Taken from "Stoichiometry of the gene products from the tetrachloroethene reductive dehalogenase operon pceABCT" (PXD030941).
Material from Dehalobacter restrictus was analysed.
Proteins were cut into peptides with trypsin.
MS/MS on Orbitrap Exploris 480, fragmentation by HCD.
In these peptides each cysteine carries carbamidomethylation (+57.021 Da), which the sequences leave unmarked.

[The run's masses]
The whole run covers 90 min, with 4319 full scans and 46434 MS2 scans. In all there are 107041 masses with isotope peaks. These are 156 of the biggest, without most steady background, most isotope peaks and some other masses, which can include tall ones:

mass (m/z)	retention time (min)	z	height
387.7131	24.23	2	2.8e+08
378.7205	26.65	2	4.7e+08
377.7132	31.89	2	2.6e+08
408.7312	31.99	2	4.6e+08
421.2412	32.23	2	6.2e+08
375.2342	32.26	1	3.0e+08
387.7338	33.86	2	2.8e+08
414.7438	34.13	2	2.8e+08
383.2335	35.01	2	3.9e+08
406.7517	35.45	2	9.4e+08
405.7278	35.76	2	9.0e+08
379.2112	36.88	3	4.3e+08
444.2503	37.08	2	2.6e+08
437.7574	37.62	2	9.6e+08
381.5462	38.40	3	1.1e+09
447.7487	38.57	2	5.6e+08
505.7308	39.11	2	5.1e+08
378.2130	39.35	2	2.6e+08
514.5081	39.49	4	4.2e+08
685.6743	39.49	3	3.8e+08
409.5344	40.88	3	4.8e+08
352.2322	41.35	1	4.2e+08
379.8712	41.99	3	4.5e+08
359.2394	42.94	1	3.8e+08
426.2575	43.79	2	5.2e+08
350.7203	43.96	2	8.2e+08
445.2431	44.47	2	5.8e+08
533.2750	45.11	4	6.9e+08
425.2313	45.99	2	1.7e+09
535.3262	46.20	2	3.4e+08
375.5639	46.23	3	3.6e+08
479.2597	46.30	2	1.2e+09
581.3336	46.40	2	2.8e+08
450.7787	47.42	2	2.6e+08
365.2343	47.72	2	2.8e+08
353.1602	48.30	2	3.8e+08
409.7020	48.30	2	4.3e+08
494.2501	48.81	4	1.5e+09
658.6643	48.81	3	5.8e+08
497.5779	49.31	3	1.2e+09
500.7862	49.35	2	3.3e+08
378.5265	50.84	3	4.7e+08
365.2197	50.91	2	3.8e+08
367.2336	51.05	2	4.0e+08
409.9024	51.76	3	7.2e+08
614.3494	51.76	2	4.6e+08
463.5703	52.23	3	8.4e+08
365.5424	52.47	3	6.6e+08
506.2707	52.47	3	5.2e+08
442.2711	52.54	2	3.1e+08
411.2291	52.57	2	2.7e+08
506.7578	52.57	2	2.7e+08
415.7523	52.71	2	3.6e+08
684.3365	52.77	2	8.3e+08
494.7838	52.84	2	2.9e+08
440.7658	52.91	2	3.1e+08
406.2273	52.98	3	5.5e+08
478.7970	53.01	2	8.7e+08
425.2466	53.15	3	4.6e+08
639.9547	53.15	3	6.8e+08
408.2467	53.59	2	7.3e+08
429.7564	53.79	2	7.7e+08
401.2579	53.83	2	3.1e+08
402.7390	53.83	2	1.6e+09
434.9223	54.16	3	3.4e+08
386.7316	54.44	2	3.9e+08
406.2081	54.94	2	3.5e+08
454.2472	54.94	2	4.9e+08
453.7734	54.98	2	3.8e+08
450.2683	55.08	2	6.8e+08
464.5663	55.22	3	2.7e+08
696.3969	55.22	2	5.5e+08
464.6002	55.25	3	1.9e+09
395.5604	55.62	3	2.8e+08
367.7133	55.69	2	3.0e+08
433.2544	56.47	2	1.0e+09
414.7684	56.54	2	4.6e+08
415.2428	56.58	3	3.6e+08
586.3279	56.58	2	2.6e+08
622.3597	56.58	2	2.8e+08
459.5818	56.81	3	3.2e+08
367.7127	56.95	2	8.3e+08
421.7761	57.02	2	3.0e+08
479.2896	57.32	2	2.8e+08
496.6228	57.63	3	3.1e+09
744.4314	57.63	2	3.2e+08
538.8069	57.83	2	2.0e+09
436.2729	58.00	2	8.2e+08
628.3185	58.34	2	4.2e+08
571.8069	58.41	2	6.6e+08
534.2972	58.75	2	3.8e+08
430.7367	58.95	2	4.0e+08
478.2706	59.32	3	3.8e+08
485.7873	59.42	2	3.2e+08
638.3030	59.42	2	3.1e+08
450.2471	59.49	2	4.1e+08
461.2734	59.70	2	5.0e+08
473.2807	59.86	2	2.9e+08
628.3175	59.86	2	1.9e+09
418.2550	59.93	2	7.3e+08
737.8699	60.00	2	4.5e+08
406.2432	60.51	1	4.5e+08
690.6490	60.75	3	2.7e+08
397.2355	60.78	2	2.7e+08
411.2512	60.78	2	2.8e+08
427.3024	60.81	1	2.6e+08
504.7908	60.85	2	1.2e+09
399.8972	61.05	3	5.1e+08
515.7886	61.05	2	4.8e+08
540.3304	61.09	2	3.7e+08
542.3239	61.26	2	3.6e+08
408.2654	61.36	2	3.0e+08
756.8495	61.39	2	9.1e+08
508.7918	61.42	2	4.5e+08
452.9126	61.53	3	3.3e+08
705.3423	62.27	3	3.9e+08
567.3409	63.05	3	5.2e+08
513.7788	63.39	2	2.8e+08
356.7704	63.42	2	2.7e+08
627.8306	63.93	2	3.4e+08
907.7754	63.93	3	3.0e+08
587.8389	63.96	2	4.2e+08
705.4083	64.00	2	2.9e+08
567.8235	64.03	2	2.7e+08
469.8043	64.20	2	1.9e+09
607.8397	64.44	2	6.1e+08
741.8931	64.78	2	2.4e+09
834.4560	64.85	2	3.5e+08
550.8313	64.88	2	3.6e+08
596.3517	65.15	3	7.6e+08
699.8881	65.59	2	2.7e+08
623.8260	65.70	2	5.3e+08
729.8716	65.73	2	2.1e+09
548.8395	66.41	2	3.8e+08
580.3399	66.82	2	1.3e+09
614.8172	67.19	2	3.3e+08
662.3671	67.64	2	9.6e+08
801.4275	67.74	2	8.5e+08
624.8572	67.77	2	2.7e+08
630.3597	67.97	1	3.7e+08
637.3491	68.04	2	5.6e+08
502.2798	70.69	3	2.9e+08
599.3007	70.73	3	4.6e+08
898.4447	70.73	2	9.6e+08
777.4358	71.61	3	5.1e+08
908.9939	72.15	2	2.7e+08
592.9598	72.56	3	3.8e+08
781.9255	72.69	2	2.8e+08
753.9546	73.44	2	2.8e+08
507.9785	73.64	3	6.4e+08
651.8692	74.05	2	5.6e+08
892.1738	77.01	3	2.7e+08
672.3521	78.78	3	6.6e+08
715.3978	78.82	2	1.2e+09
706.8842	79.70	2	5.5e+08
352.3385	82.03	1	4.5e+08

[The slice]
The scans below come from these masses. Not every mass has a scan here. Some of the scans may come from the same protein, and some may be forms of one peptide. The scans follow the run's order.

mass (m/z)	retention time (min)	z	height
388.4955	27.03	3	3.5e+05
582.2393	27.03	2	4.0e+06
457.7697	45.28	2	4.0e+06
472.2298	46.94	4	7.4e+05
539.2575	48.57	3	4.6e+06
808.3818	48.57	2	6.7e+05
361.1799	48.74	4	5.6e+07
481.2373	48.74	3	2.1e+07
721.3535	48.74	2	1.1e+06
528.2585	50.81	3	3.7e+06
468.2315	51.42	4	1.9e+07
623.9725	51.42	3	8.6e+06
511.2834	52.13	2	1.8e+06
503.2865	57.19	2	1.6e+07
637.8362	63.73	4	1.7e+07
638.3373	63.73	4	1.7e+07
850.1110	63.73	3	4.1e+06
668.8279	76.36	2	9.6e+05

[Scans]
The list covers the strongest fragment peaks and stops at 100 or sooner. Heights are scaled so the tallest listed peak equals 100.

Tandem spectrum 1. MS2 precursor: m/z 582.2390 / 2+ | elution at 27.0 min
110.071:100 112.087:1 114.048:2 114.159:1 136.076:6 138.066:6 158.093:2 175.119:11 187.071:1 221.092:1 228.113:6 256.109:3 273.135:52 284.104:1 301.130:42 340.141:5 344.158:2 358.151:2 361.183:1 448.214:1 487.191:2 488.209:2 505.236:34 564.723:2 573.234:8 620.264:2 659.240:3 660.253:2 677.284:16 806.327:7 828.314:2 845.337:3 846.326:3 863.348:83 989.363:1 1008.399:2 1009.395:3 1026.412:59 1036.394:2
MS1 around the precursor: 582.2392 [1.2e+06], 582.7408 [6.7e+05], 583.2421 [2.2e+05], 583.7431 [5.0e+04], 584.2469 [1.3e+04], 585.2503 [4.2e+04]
Peptide candidates:
  HYGEGDGSGER (secure)
Peak annotations:
| m/z | ion |
|---|---|
| 110.071 | immonium H |
| 112.087 | immonium R-NH3 |
| 136.076 | immonium Y |
| 158.093 | y1-NH3+ |
| 175.119 | y1+ |
| 187.071 | int GE |
| 221.092 | int YG |
| 273.135 | a2+ |
| 301.130 | b2+ |
| 340.141 | b3-H2O+ |
| 344.158 | y3-NH3+ |
| 358.151 | b3+ |
| 361.183 | y3+ |
| 448.214 | y4+ |
| 487.191 | b4+ |
| 488.209 | y5-NH3+ |
| 505.236 | y5+ |
| 573.234 | p-H2O++ |
| 620.264 | y6+ |
| 659.240 | b6+ |
| 660.253 | y7-NH3+ |
| 677.284 | y7+ |
| 806.327 | y8+ |
| 845.337 | y9-H2O+ |
| 846.326 | y9-NH3+ |
| 863.348 | y9+ |
| 989.363 | b10+ |
| 1008.399 | y10-H2O+ |
| 1009.395 | y10-H2O+ iso1 |
| 1026.412 | y10+ |

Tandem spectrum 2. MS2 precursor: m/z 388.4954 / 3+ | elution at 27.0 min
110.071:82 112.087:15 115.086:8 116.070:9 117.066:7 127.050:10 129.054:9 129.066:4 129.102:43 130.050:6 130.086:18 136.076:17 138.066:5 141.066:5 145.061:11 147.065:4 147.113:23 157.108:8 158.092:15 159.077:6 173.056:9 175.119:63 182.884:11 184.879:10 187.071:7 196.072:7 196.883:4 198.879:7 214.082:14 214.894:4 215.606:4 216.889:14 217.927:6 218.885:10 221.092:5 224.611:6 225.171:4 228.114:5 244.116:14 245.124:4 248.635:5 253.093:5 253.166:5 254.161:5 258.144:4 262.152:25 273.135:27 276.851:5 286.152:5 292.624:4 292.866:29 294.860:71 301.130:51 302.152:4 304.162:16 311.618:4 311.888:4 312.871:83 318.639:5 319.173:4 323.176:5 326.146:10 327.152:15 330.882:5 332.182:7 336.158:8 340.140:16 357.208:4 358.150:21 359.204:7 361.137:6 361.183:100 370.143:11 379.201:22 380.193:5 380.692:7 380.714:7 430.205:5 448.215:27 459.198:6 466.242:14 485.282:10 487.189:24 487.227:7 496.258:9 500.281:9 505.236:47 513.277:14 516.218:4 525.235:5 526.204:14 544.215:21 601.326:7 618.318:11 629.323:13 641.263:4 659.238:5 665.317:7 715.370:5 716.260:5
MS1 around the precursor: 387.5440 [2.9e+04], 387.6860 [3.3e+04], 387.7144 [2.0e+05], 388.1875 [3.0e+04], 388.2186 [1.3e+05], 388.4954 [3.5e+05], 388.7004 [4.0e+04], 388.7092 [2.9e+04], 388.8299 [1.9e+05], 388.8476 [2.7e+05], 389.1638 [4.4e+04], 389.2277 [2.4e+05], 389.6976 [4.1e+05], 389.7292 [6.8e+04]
Same neutral mass as scan 1, in a different charge state and at about the same time. Shared peaks include that scan's b2+, b3+, b4+, b6+, y1+, y3+, y4+ and y5+.
Peptide candidates:
  HYGEGDGSGER (secure)
Peak annotations:
| m/z | ion |
|---|---|
| 110.071 | immonium H |
| 112.087 | immonium R-NH3 |
| 117.066 | int GS-CO |
| 127.050 | int GS-H2O |
| 136.076 | immonium Y |
| 145.061 | int GS |
| 157.108 | y1-H2O+ |
| 158.092 | y1-NH3+ |
| 159.077 | int GE-CO |
| 173.056 | int GD |
| 175.119 | y1+ |
| 187.071 | int GE |
| 215.606 | y4-H2O++ |
| 221.092 | int YG |
| 224.611 | y4++ |
| 244.116 | y5-H2O++ |
| 273.135 | a2+ |
| 286.152 | y2-H2O+ |
| 301.130 | b2+ |
| 304.162 | y2+ |
| 340.140 | b3-H2O+ |
| 358.150 | b3+ |
| 361.183 | y3+ |
| 430.205 | y4-H2O+ |
| 448.215 | y4+ |
| 459.198 | a4+ |
| 487.189 | b4+ |
| 487.227 | y5-H2O+ |
| 505.236 | y5+ |
| 516.218 | a5+ |
| 526.204 | b5-H2O+ |
| 544.215 | b5+ |
| 659.238 | b6+ |
| 716.260 | b7+ |

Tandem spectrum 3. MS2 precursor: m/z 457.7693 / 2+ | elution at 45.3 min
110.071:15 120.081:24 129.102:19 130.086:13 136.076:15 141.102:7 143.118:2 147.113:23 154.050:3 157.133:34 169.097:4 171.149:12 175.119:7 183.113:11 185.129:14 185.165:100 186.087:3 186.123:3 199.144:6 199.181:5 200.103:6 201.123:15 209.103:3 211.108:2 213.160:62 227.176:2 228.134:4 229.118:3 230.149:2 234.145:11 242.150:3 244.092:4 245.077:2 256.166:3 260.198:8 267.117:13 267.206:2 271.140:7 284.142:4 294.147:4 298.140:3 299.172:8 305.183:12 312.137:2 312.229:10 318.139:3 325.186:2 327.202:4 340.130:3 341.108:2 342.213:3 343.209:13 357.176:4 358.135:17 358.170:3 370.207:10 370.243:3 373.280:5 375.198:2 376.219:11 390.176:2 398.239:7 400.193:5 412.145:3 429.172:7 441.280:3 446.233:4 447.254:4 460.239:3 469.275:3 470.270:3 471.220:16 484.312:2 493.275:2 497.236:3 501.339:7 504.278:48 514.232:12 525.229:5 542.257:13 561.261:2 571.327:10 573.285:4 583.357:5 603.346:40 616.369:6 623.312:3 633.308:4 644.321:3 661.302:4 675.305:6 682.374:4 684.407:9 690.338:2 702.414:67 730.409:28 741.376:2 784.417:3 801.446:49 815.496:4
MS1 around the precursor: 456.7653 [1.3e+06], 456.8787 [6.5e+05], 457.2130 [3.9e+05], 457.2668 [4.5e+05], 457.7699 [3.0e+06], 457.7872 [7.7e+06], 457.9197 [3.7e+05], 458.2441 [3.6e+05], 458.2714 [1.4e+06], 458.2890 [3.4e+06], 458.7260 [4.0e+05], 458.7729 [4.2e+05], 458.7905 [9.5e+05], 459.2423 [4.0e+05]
Peptide candidates:
  IANDQLIK (secure)
Peak annotations:
| m/z | ion |
|---|---|
| 129.102 | y1-H2O+ |
| 130.086 | y1-NH3+ |
| 147.113 | y1+ |
| 157.133 | a2+ |
| 185.129 | b2+ |
| 260.198 | y2+ |
| 299.172 | b3+ |
| 357.176 | int DQL |
| 358.135 | int NDQ |
| 373.280 | y3+ |
| 429.172 | int ANDQ |
| 471.220 | int NDQL |
| 484.312 | y4-NH3+ |
| 501.339 | y4+ |
| 525.229 | b5-NH3+ |
| 542.257 | b5+ |
| 616.369 | y5+ |
| 730.409 | y6+ |
| 784.417 | y7-NH3+ |
| 801.446 | y7+ |
Likely also present: VIVVGAAASK/2 at m/z 457.79, with b2+ 213.160, y2+ 234.145, y3+ 305.183, b3+ 312.229, y4+ 376.219, y5+ 447.254, y6+ 504.278, y7+ 603.346, y8+ 702.414, y9+ 815.496

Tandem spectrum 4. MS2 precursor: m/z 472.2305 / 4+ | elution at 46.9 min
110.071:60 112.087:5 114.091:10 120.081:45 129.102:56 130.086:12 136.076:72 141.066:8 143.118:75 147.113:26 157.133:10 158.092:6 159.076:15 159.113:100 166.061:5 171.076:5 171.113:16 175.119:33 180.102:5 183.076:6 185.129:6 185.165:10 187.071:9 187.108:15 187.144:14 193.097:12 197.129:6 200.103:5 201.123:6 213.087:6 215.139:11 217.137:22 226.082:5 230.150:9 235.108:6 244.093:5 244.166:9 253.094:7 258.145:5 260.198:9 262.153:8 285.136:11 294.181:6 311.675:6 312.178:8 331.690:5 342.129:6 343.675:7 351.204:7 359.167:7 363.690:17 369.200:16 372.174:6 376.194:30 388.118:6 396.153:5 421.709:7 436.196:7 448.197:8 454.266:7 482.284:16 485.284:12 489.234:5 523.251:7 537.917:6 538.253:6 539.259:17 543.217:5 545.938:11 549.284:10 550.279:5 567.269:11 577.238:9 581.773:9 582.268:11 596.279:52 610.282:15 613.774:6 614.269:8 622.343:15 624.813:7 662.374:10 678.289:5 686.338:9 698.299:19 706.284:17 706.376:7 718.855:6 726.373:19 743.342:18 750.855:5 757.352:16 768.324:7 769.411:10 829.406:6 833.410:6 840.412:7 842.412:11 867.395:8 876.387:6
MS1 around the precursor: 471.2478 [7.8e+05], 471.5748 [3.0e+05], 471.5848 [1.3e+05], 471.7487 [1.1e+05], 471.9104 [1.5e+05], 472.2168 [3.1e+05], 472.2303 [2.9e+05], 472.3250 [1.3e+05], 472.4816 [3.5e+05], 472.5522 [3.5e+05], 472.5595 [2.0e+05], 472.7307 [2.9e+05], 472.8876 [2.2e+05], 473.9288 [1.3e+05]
Peptide candidates:
  SVAQDHSTQVFHLNM[+15.9949]R (secure)
Peak annotations:
| m/z | ion |
|---|---|
| 110.071 | immonium H |
| 112.087 | immonium R-NH3 |
| 120.081 | immonium F |
| 158.092 | y1-NH3+ |
| 159.113 | a2+ |
| 175.119 | y1+ |
| 187.108 | b2+ |
| 230.150 | a3+ |
| 258.145 | b3+ |
| 311.675 | y5-CH4SO++ |
| 343.675 | y5++ |
| 436.196 | y3+ |
| 485.284 | y4-CH4SO+ |
| 549.284 | y4+ |
| 567.269 | y14+++ |
| 622.343 | y5-CH4SO+ |
| 624.813 | y10++ |
| 686.338 | y5+ |
| 718.855 | y12-CH4SO++ |
| 750.855 | y12++ |
| 769.411 | y6-CH4SO+ |
| 833.410 | y6+ |
Likely also present: YFHEEIGYNSR/3 at m/z 472.22, with y2+ 262.153, y3+ 376.194, b3+ 448.197, y4+ 539.259, b4+ 577.238, y5+ 596.279, b5+ 706.284, b7+ 876.387

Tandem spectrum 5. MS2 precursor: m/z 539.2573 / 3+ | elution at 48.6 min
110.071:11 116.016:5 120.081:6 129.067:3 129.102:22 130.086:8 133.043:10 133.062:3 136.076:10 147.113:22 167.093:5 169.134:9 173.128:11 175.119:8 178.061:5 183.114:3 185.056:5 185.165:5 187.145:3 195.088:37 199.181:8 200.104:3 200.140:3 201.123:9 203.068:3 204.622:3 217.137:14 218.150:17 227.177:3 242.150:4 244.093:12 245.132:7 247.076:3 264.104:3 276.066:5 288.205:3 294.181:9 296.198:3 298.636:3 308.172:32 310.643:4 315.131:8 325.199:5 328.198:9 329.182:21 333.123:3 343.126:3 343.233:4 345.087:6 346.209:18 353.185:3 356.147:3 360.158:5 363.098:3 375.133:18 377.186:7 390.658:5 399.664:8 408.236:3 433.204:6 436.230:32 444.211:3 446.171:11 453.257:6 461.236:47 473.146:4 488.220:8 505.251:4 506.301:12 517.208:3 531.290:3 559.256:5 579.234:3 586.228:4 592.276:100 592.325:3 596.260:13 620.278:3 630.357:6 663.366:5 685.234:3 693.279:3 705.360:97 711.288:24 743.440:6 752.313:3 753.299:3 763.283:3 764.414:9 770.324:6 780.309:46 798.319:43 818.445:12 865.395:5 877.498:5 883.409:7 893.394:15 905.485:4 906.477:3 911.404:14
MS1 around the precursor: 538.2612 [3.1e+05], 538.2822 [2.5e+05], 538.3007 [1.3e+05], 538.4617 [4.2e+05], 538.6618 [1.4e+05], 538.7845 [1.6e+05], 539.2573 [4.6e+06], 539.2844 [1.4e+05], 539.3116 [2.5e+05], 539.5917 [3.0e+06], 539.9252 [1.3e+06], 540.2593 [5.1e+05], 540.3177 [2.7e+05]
Peptide candidates:
  GHIQCDSIIMDQAK (secure)
Peak annotations:
| m/z | ion |
|---|---|
| 110.071 | immonium H |
| 129.102 | y1-H2O+ |
| 130.086 | y1-NH3+ |
| 133.043 | immonium C(cam) |
| 147.113 | y1+ |
| 167.093 | a2+ |
| 185.056 | int DS-H2O |
| 195.088 | b2+ |
| 199.181 | int II-CO |
| 200.104 | int QA |
| 200.140 | y2-H2O+ |
| 201.123 | y2-NH3+ |
| 203.068 | int DS |
| 217.137 | int IM-CO |
| 218.150 | y2+ |
| 227.177 | int II |
| 242.150 | int IQ |
| 244.093 | int DQ |
| 245.132 | int IM |
| 247.076 | int MD |
| 276.066 | int CD |
| 298.636 | b5++ |
| 308.172 | b3+ |
| 315.131 | int DQA |
| 328.198 | y3-H2O+ |
| 329.182 | y3-NH3+ |
| 345.087 | int CDS-H2O |
| 346.209 | y3+ |
| 353.185 | y6++ |
| 356.147 | b6++ |
| 360.158 | int IMD |
| 363.098 | int CDS |
| 375.133 | int MDQ |
| 390.658 | b7-H2O++ |
| 399.664 | b7++ |
| 408.236 | a4+ |
| 436.230 | b4+ |
| 444.211 | y4-NH3+ |
| 446.171 | int MDQA |
| 461.236 | y4+ |
| 488.220 | int IMDQ |
| 517.208 | int IQCD |
| 579.234 | b5-NH3+ |
| 592.276 | y5+ |
| 596.260 | b5+ |
| 693.279 | b6-H2O+ |
| 705.360 | y6+ |
| 711.288 | b6+ |
| 770.324 | a7+ |
| 780.309 | b7-H2O+ |
| 798.319 | b7+ |
| 818.445 | y7+ |
| 883.409 | a8+ |
| 893.394 | b8-H2O+ |
| 905.485 | y8+ |
| 911.404 | b8+ |

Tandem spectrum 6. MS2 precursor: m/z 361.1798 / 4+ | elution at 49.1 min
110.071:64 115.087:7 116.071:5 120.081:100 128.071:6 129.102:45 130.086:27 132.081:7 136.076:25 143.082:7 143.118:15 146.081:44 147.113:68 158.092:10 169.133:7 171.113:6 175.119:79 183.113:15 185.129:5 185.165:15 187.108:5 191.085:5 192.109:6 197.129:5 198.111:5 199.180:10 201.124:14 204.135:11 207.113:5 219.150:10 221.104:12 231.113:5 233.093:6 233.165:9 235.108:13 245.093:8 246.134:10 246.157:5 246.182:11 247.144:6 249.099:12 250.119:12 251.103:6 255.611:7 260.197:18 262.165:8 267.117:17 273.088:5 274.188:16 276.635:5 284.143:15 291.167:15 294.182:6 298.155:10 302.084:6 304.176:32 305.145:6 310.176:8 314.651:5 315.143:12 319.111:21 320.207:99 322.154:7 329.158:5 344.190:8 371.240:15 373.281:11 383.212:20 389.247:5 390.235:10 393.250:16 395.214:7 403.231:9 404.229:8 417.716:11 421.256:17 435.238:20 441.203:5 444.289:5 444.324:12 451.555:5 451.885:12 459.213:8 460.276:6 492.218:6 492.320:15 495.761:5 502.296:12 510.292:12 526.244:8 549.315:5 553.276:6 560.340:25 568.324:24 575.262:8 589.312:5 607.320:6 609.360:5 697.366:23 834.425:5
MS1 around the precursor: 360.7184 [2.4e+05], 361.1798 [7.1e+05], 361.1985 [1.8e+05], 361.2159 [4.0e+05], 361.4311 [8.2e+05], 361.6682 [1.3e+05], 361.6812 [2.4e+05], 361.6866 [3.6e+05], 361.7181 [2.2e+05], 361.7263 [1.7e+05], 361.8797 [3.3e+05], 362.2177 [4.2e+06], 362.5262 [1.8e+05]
Peptide candidates:
  AQHDGVHEFFVR (secure)
Peak annotations:
| m/z | ion |
|---|---|
| 110.071 | immonium H |
| 120.081 | immonium F |
| 158.092 | y1-NH3+ |
| 175.119 | y1+ |
| 274.188 | y2+ |
| 404.229 | y3-NH3+ |
| 417.716 | y6++ |
| 421.256 | y3+ |
| 495.761 | y8++ |
| 553.276 | y9++ |
| 568.324 | y4+ |
| 697.366 | y5+ |
| 834.425 | y6+ |

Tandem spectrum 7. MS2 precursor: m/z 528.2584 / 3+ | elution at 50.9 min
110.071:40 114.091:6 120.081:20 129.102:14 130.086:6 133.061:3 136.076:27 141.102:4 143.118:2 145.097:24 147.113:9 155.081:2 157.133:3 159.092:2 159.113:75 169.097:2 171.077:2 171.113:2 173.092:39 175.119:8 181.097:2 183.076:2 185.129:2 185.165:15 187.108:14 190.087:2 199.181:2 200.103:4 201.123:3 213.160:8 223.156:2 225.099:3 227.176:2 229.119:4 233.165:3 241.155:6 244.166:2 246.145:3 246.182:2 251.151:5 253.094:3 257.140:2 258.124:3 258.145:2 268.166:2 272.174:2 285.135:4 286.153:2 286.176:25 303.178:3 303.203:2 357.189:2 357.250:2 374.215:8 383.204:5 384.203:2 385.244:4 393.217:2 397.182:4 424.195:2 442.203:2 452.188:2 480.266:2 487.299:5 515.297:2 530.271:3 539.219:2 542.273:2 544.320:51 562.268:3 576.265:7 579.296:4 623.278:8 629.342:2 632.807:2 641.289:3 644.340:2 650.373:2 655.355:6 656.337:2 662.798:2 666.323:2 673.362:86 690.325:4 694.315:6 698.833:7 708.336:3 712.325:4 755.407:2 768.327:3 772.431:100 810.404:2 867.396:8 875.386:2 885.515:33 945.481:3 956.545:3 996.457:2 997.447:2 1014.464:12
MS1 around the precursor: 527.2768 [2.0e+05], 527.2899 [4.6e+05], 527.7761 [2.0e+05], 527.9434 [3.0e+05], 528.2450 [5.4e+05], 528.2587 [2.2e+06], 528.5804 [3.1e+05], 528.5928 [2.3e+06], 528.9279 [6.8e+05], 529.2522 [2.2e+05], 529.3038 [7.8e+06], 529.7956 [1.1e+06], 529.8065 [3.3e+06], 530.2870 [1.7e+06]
Relative to scan 4, this peptide measures about 303.14 Da lighter. Shared peaks include scan 4's b2+ and b3+. Moved by the same mass: that scan's y3+ to 133.061 (y1+ here), y4+ to 246.145 (y2+ here), y5+ to 383.204 (y3+ here), y6+ to 530.271 (y4+ here).
Peptide candidates:
  SVAQDHSTQVFHLN (probable)
Peak annotations:
| m/z | ion |
|---|---|
| 110.071 | immonium H |
| 120.081 | immonium F |
| 133.061 | y1+ |
| 159.113 | a2+ |
| 169.097 | b2-H2O+ |
| 187.108 | b2+ |
| 229.119 | y2-NH3+ |
| 246.145 | y2+ |
| 258.145 | b3+ |
| 383.204 | y3+ |
| 384.203 | int VFH |
| 452.188 | int AQDH |
| 530.271 | y4+ |
| 629.342 | y5+ |
| 690.325 | y12-NH3++ |
| 698.833 | y12++ |
| 945.481 | y8+ |

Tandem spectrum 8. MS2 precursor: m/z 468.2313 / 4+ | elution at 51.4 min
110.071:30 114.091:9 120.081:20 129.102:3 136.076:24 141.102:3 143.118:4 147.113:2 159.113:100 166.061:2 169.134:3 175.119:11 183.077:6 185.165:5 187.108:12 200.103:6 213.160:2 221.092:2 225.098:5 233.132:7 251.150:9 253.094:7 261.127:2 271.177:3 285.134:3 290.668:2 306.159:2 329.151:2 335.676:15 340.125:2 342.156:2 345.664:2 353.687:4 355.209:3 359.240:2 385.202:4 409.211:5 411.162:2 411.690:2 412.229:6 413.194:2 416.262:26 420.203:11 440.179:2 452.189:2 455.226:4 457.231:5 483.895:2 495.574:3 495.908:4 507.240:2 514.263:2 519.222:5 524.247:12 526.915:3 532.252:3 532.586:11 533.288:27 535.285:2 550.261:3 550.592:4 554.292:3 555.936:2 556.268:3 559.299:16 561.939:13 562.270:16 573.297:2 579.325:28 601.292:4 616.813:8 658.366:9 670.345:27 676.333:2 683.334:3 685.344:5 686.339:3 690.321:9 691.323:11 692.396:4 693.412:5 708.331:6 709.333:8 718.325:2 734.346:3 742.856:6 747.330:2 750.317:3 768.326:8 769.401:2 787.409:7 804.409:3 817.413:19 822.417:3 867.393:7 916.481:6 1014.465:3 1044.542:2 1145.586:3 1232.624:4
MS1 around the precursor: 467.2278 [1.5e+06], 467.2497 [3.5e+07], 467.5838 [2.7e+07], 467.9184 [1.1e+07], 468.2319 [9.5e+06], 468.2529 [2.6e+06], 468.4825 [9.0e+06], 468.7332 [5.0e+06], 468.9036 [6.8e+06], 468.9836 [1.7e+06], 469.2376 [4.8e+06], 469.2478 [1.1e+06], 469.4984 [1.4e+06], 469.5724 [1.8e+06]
Compared with scan 4, this peptide measures about 16.00 Da lighter. The peaks in common include that scan's b2+ and y1+. Moved by the same mass, divided by the ion's charge: scan 4's y3+ to 420.203, y4+ to 533.288, y5+ to 670.345, y5++ to 335.676, y6+ to 817.413.
Peptide candidates:
  SVAQDHSTQVFHLNMR (secure)
Peak annotations:
| m/z | ion |
|---|---|
| 110.071 | immonium H |
| 120.081 | immonium F |
| 159.113 | a2+ |
| 175.119 | y1+ |
| 187.108 | b2+ |
| 200.103 | int AQ |
| 225.098 | int HS |
| 251.150 | int HL |
| 253.094 | int DH |
| 285.134 | int FH |
| 306.159 | y2+ |
| 335.676 | y5++ |
| 340.125 | int DHS |
| 409.211 | y6++ |
| 420.203 | y3+ |
| 452.189 | int AQDH |
| 457.231 | y11+++ |
| 495.574 | y12+++ |
| 495.908 | y12+++ iso1 |
| 514.263 | y8-NH3++ |
| 533.288 | y4+ |
| 561.939 | y14+++ |
| 562.270 | y14+++ iso1 |
| 573.297 | y9++ |
| 616.813 | y10++ |
| 670.345 | y5+ |
| 676.333 | y11-H2O++ |
| 685.344 | y11++ |
| 734.346 | y12-NH3++ |
| 742.856 | y12++ |
| 817.413 | y6+ |
| 916.481 | y7+ |
| 1044.542 | y8+ |
| 1145.586 | y9+ |
| 1232.624 | y10+ |
Likely also present: M[+15.9949]LSGGGVEVFGHAK/3 at m/z 468.90, with y1+ 147.113, b2+ 261.127, y3+ 355.209, y4+ 412.229, b6+ 519.222, y5+ 559.299, y6+ 658.366, b8+ 747.330, y7+ 787.409

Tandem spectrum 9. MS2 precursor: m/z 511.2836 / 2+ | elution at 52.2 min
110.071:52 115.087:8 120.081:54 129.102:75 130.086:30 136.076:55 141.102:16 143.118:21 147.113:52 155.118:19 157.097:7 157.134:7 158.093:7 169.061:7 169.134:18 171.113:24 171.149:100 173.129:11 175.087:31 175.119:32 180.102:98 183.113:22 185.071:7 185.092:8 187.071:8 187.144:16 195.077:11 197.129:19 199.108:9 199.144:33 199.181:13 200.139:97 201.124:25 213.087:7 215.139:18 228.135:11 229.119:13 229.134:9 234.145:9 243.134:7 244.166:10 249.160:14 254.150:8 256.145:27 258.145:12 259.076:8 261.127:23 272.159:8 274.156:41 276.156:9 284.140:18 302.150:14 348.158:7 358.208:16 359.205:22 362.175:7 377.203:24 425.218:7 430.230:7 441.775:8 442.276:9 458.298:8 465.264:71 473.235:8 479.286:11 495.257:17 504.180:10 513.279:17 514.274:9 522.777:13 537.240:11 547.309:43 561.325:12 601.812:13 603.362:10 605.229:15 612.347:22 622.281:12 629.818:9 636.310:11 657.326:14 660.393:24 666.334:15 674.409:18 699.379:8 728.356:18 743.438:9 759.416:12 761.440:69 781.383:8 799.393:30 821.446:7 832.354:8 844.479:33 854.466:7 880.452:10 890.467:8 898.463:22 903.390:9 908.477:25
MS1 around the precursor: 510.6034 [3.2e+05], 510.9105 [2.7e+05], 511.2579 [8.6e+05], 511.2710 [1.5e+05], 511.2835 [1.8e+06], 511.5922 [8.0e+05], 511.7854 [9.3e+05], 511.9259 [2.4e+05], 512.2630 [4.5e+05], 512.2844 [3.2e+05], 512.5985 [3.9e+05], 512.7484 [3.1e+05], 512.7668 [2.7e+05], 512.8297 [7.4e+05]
Peptide candidates:
  LM[+15.9949]TLGLTEK (secure)
Peak annotations:
| m/z | ion |
|---|---|
| 129.102 | y1-H2O+ |
| 130.086 | y1-NH3+ |
| 147.113 | y1+ |
| 197.129 | b2-CH4SO+ |
| 258.145 | y2-H2O+ |
| 261.127 | b2+ |
| 274.156 | y5++ |
| 276.156 | y2+ |
| 362.175 | b3+ |
| 377.203 | y3+ |
| 479.286 | p-CH4SO++ |
| 514.274 | b5-H2O+ |
| 547.309 | y5+ |
| 660.393 | y6+ |
| 761.440 | y7+ |
| 844.479 | y8-CH4SO+ |
| 890.467 | y8-H2O+ |
| 908.477 | y8+ |

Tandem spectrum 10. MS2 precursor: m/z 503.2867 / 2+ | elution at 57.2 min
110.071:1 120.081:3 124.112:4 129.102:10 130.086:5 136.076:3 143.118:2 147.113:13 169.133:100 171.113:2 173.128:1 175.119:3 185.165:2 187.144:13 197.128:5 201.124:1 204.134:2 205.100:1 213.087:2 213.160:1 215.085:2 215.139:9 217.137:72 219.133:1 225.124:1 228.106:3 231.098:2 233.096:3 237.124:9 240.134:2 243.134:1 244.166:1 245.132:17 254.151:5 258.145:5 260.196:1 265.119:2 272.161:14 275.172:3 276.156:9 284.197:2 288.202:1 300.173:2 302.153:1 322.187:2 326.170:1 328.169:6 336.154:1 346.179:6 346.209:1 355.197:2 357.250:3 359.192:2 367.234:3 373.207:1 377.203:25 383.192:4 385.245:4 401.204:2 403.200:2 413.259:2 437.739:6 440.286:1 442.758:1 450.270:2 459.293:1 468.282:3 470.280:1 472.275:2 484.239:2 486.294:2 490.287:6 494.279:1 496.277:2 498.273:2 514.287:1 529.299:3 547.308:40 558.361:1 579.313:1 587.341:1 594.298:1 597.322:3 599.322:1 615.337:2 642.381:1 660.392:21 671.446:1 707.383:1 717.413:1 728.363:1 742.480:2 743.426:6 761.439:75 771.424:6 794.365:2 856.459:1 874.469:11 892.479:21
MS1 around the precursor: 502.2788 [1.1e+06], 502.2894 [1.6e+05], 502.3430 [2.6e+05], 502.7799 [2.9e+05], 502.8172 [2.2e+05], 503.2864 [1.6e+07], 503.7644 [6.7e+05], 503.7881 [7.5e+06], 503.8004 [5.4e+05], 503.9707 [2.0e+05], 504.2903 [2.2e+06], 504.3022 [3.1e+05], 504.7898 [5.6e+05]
Against scan 9, the neutral mass is about 15.99 Da lighter. Shared peaks include that scan's y1+, y2+, y3+, y5+, y6+ and y7+. Shifted by that mass: that scan's b2+ to 245.132, b3+ to 346.179, y8+ to 892.479.
Peptide candidates:
  LMTLGLTEK (secure)
Peak annotations:
| m/z | ion |
|---|---|
| 129.102 | y1-H2O+ |
| 130.086 | y1-NH3+ |
| 143.118 | int LG-CO |
| 147.113 | y1+ |
| 171.113 | int LG |
| 187.144 | int TL-CO |
| 197.128 | int TL-H2O |
| 205.100 | int MT-CO |
| 213.087 | int TE-H2O |
| 215.085 | int MT-H2O |
| 215.139 | int TL |
| 217.137 | a2+ |
| 231.098 | int TE |
| 233.096 | int MT |
| 245.132 | b2+ |
| 254.151 | int TLG-H2O |
| 258.145 | y2-H2O+ |
| 272.161 | int TLG |
| 276.156 | y2+ |
| 284.197 | int LGL |
| 322.187 | y6-NH3++ |
| 328.169 | b3-H2O+ |
| 346.179 | b3+ |
| 359.192 | y3-H2O+ |
| 377.203 | y3+ |
| 385.245 | int TLGL |
| 401.204 | int GLTE |
| 403.200 | int MTLG |
| 437.739 | y8-H2O++ |
| 472.275 | y4-H2O+ |
| 490.287 | y4+ |
| 494.279 | p-H2O++ |
| 498.273 | b5-H2O+ |
| 529.299 | y5-H2O+ |
| 547.308 | y5+ |
| 642.381 | y6-H2O+ |
| 660.392 | y6+ |
| 743.426 | y7-H2O+ |
| 761.439 | y7+ |
| 874.469 | y8-H2O+ |
| 892.479 | y8+ |

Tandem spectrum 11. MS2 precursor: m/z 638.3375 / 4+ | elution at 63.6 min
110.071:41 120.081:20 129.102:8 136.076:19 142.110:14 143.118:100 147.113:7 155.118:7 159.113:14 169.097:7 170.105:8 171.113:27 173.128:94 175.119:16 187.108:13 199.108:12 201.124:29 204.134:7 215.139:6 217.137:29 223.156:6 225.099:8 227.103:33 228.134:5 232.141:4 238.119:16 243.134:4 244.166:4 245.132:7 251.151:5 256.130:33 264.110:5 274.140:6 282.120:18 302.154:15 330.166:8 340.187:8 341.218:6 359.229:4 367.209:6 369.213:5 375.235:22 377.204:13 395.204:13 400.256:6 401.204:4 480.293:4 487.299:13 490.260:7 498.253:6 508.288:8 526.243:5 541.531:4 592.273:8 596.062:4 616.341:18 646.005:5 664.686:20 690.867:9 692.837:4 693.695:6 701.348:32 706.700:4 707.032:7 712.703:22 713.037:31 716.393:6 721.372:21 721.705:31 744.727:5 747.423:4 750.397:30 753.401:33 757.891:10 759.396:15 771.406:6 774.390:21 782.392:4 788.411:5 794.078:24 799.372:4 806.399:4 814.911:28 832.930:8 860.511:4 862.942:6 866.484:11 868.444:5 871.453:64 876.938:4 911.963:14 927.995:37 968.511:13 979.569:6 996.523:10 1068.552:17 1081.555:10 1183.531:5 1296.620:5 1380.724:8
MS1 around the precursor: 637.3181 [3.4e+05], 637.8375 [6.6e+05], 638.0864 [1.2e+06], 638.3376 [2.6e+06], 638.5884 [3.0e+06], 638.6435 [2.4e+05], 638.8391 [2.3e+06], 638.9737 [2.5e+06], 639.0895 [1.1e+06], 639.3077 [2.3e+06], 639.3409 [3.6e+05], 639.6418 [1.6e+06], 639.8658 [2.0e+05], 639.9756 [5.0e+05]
Peptide candidates:
  VSSIPEISAFHSDAQLIHEAAIGR via the M+2 peak (secure)
Peak annotations:
| m/z | ion |
|---|---|
| 110.071 | immonium H |
| 120.081 | immonium F |
| 159.113 | a2+ |
| 169.097 | b2-H2O+ |
| 175.119 | y1+ |
| 187.108 | b2+ |
| 232.141 | y2+ |
| 256.130 | b3-H2O+ |
| 274.140 | b3+ |
| 330.166 | int EIS |
| 340.187 | int IPE |
| 369.213 | b4-H2O+ |
| 377.204 | y7++ |
| 401.204 | int EISA |
| 487.299 | y5+ |
| 498.253 | int PEISA |
| 616.341 | y6+ |
| 646.005 | y18+++ |
| 690.867 | y13++ |
| 721.372 | y20+++ |
| 721.705 | y20+++ iso1 |
| 750.397 | y14-H2O++ |
| 753.401 | y7+ |
| 759.396 | y14++ |
| 832.930 | y15++ |
| 866.484 | y8+ |
| 868.444 | y16++ |
| 911.963 | y17++ |
| 968.511 | y18++ |
| 979.569 | y9+ |
| 1081.555 | y20++ |
| 1380.724 | y13+ |

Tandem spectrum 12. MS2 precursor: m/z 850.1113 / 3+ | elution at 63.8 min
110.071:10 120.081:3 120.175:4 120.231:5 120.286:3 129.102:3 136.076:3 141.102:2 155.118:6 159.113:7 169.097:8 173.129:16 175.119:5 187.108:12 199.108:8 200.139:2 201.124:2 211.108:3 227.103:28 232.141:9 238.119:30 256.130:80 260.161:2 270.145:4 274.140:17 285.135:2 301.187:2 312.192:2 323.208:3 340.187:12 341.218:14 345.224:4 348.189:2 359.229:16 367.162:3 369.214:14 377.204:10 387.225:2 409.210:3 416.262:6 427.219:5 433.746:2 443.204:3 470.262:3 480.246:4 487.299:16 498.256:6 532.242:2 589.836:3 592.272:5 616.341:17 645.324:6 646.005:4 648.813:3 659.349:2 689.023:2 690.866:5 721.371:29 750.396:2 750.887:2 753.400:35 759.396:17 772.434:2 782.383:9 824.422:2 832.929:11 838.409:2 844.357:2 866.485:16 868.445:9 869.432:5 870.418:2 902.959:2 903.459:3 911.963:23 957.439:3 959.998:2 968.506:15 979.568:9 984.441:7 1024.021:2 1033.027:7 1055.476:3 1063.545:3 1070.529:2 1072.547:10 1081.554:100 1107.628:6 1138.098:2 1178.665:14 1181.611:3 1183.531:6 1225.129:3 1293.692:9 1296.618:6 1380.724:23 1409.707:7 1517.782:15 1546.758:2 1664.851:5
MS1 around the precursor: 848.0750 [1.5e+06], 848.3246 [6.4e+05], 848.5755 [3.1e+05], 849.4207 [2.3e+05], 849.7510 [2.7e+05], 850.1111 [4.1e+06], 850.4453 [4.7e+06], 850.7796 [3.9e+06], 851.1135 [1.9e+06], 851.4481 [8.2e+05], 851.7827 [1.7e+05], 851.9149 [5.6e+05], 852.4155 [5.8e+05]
Peptide candidates:
  VSSIPEISAFHSDAQLIHEAAIGR (secure)
Peak annotations:
| m/z | ion |
|---|---|
| 110.071 | immonium H |
| 120.081 | immonium F |
| 159.113 | a2+ |
| 169.097 | b2-H2O+ |
| 173.129 | int SI-CO |
| 175.119 | y1+ |
| 187.108 | b2+ |
| 199.108 | int PE-CO |
| 201.124 | int SI |
| 227.103 | int PE |
| 232.141 | y2+ |
| 256.130 | b3-H2O+ |
| 274.140 | b3+ |
| 285.135 | int FH |
| 340.187 | int IPE |
| 345.224 | y3+ |
| 359.229 | a4+ |
| 369.214 | b4-H2O+ |
| 377.204 | y7++ |
| 387.225 | b4+ |
| 416.262 | y4+ |
| 427.219 | int SIPE |
| 433.746 | y8++ |
| 443.204 | int SAFH |
| 487.299 | y5+ |
| 498.256 | int PEISA |
| 589.836 | y11++ |
| 616.341 | y6+ |
| 645.324 | int PEISAF |
| 690.866 | y13++ |
| 750.396 | y14-H2O++ |
| 750.887 | y14-NH3++ |
| 753.400 | y7+ |
| 759.396 | y14++ |
| 824.422 | y15-NH3++ |
| 832.929 | y15++ |
| 866.485 | y8+ |
| 868.445 | y16++ |
| 902.959 | y17-H2O++ |
| 903.459 | y17-NH3++ |
| 911.963 | y17++ |
| 959.998 | y18-NH3++ |
| 968.506 | y18++ |
| 979.568 | y9+ |
| 1024.021 | y19-H2O++ |
| 1033.027 | y19++ |
| 1072.547 | y20-H2O++ |
| 1081.554 | y20++ |
| 1107.628 | y10+ |
| 1138.098 | y21++ |
| 1178.665 | y11+ |
| 1181.611 | y22++ |
| 1225.129 | y23++ |
| 1293.692 | y12+ |
| 1380.724 | y13+ |
| 1517.782 | y14+ |
| 1664.851 | y15+ |

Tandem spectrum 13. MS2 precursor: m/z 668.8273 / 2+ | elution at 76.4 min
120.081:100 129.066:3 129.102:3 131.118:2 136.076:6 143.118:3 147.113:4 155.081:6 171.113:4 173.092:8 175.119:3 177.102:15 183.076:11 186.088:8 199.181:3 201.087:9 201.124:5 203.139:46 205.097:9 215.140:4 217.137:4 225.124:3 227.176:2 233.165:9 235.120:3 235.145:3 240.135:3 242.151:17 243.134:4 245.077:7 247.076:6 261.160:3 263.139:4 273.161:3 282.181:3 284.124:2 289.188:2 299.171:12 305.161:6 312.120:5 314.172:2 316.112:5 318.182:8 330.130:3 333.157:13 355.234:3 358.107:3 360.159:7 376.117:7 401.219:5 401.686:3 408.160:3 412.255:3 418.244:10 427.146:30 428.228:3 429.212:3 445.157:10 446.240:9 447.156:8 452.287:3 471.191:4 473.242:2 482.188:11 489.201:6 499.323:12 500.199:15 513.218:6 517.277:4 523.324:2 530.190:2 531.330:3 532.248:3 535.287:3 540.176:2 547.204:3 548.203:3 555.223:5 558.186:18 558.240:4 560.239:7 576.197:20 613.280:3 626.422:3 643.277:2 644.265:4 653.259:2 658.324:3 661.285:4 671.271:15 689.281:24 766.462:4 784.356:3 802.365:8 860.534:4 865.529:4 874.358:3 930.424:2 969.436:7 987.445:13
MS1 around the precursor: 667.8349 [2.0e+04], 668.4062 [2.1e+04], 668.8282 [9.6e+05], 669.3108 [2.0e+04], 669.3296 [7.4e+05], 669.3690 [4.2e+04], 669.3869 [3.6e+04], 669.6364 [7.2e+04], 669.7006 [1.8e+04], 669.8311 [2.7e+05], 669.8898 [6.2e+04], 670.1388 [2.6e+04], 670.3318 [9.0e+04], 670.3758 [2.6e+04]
Peptide candidates:
  EAEDMILQGFLA (secure)
Peak annotations:
| m/z | ion |
|---|---|
| 120.081 | immonium F |
| 173.092 | a2+ |
| 177.102 | int GF-CO |
| 183.076 | b2-H2O+ |
| 186.088 | int QG |
| 199.181 | int IL-CO |
| 201.087 | b2+ |
| 203.139 | y2+ |
| 205.097 | int GF |
| 227.176 | int IL |
| 233.165 | int FL-CO |
| 242.151 | int LQ |
| 245.077 | int ED |
| 247.076 | int DM |
| 261.160 | int FL |
| 299.171 | int LQG |
| 312.120 | b3-H2O+ |
| 316.112 | int AED |
| 318.182 | int GFL |
| 330.130 | b3+ |
| 333.157 | int QGF |
| 355.234 | int ILQ |
| 358.107 | int EDM-H2O |
| 360.159 | int DMI |
| 376.117 | int EDM |
| 412.255 | int ILQG |
| 427.146 | b4-H2O+ |
| 445.157 | b4+ |
| 446.240 | int LQGF |
| 447.156 | int AEDM |
| 473.242 | int DMIL |
| 489.201 | int EDMI |
| 535.287 | y5+ |
| 548.203 | a5+ |
| 558.186 | b5-H2O+ |
| 576.197 | b5+ |
| 661.285 | a6+ |
| 671.271 | b6-H2O+ |
| 689.281 | b6+ |
| 784.356 | b7-H2O+ |
| 802.365 | b7+ |
| 930.424 | b8+ |
| 969.436 | b9-H2O+ |
| 987.445 | b9+ |

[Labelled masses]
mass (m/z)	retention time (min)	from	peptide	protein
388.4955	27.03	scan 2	HYGEGDGSGER	ABC transporter permease (A0A857DHV1)
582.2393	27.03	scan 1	HYGEGDGSGER	ABC transporter permease (A0A857DHV1)
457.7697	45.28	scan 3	IANDQLIK	ABC transporter permease (A0A857DHV1)
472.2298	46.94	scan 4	SVAQDHSTQVFHLNM[+15.9949]R	ABC transporter permease (A0A857DHV1)
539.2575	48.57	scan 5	GHIQCDSIIMDQAK	ABC transporter permease (A0A857DHV1)
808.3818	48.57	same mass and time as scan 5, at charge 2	GHIQCDSIIMDQAK	ABC transporter permease (A0A857DHV1)
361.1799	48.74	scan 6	AQHDGVHEFFVR	ABC transporter permease (A0A857DHV1)
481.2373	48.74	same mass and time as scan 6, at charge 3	AQHDGVHEFFVR	ABC transporter permease (A0A857DHV1)
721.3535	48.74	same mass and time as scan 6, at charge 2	AQHDGVHEFFVR	ABC transporter permease (A0A857DHV1)
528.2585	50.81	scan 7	SVAQDHSTQVFHLN	ABC transporter permease (A0A857DHV1)
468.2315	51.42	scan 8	SVAQDHSTQVFHLNMR	ABC transporter permease (A0A857DHV1)
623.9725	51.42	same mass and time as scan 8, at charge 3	SVAQDHSTQVFHLNMR	ABC transporter permease (A0A857DHV1)
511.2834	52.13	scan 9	LM[+15.9949]TLGLTEK	ABC transporter permease (A0A857DHV1)
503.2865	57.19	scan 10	LMTLGLTEK	ABC transporter permease (A0A857DHV1)
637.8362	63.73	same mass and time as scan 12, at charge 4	VSSIPEISAFHSDAQLIHEAAIGR	ABC transporter permease (A0A857DHV1)
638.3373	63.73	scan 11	VSSIPEISAFHSDAQLIHEAAIGR via the M+2 peak	ABC transporter permease (A0A857DHV1)
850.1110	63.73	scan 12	VSSIPEISAFHSDAQLIHEAAIGR	ABC transporter permease (A0A857DHV1)
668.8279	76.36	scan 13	EAEDMILQGFLA	ABC transporter permease (A0A857DHV1)

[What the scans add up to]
- Scans 1, 2, 3, 4, 5, 6, 7, 8, 9, 10, 11, 12 and 13: 9 peptides of ABC transporter permease (GQ588_05130, A0A857DHV1). These scans cover residues 107-118, 129-139, 217-232 and 239-305 of its 305 residues.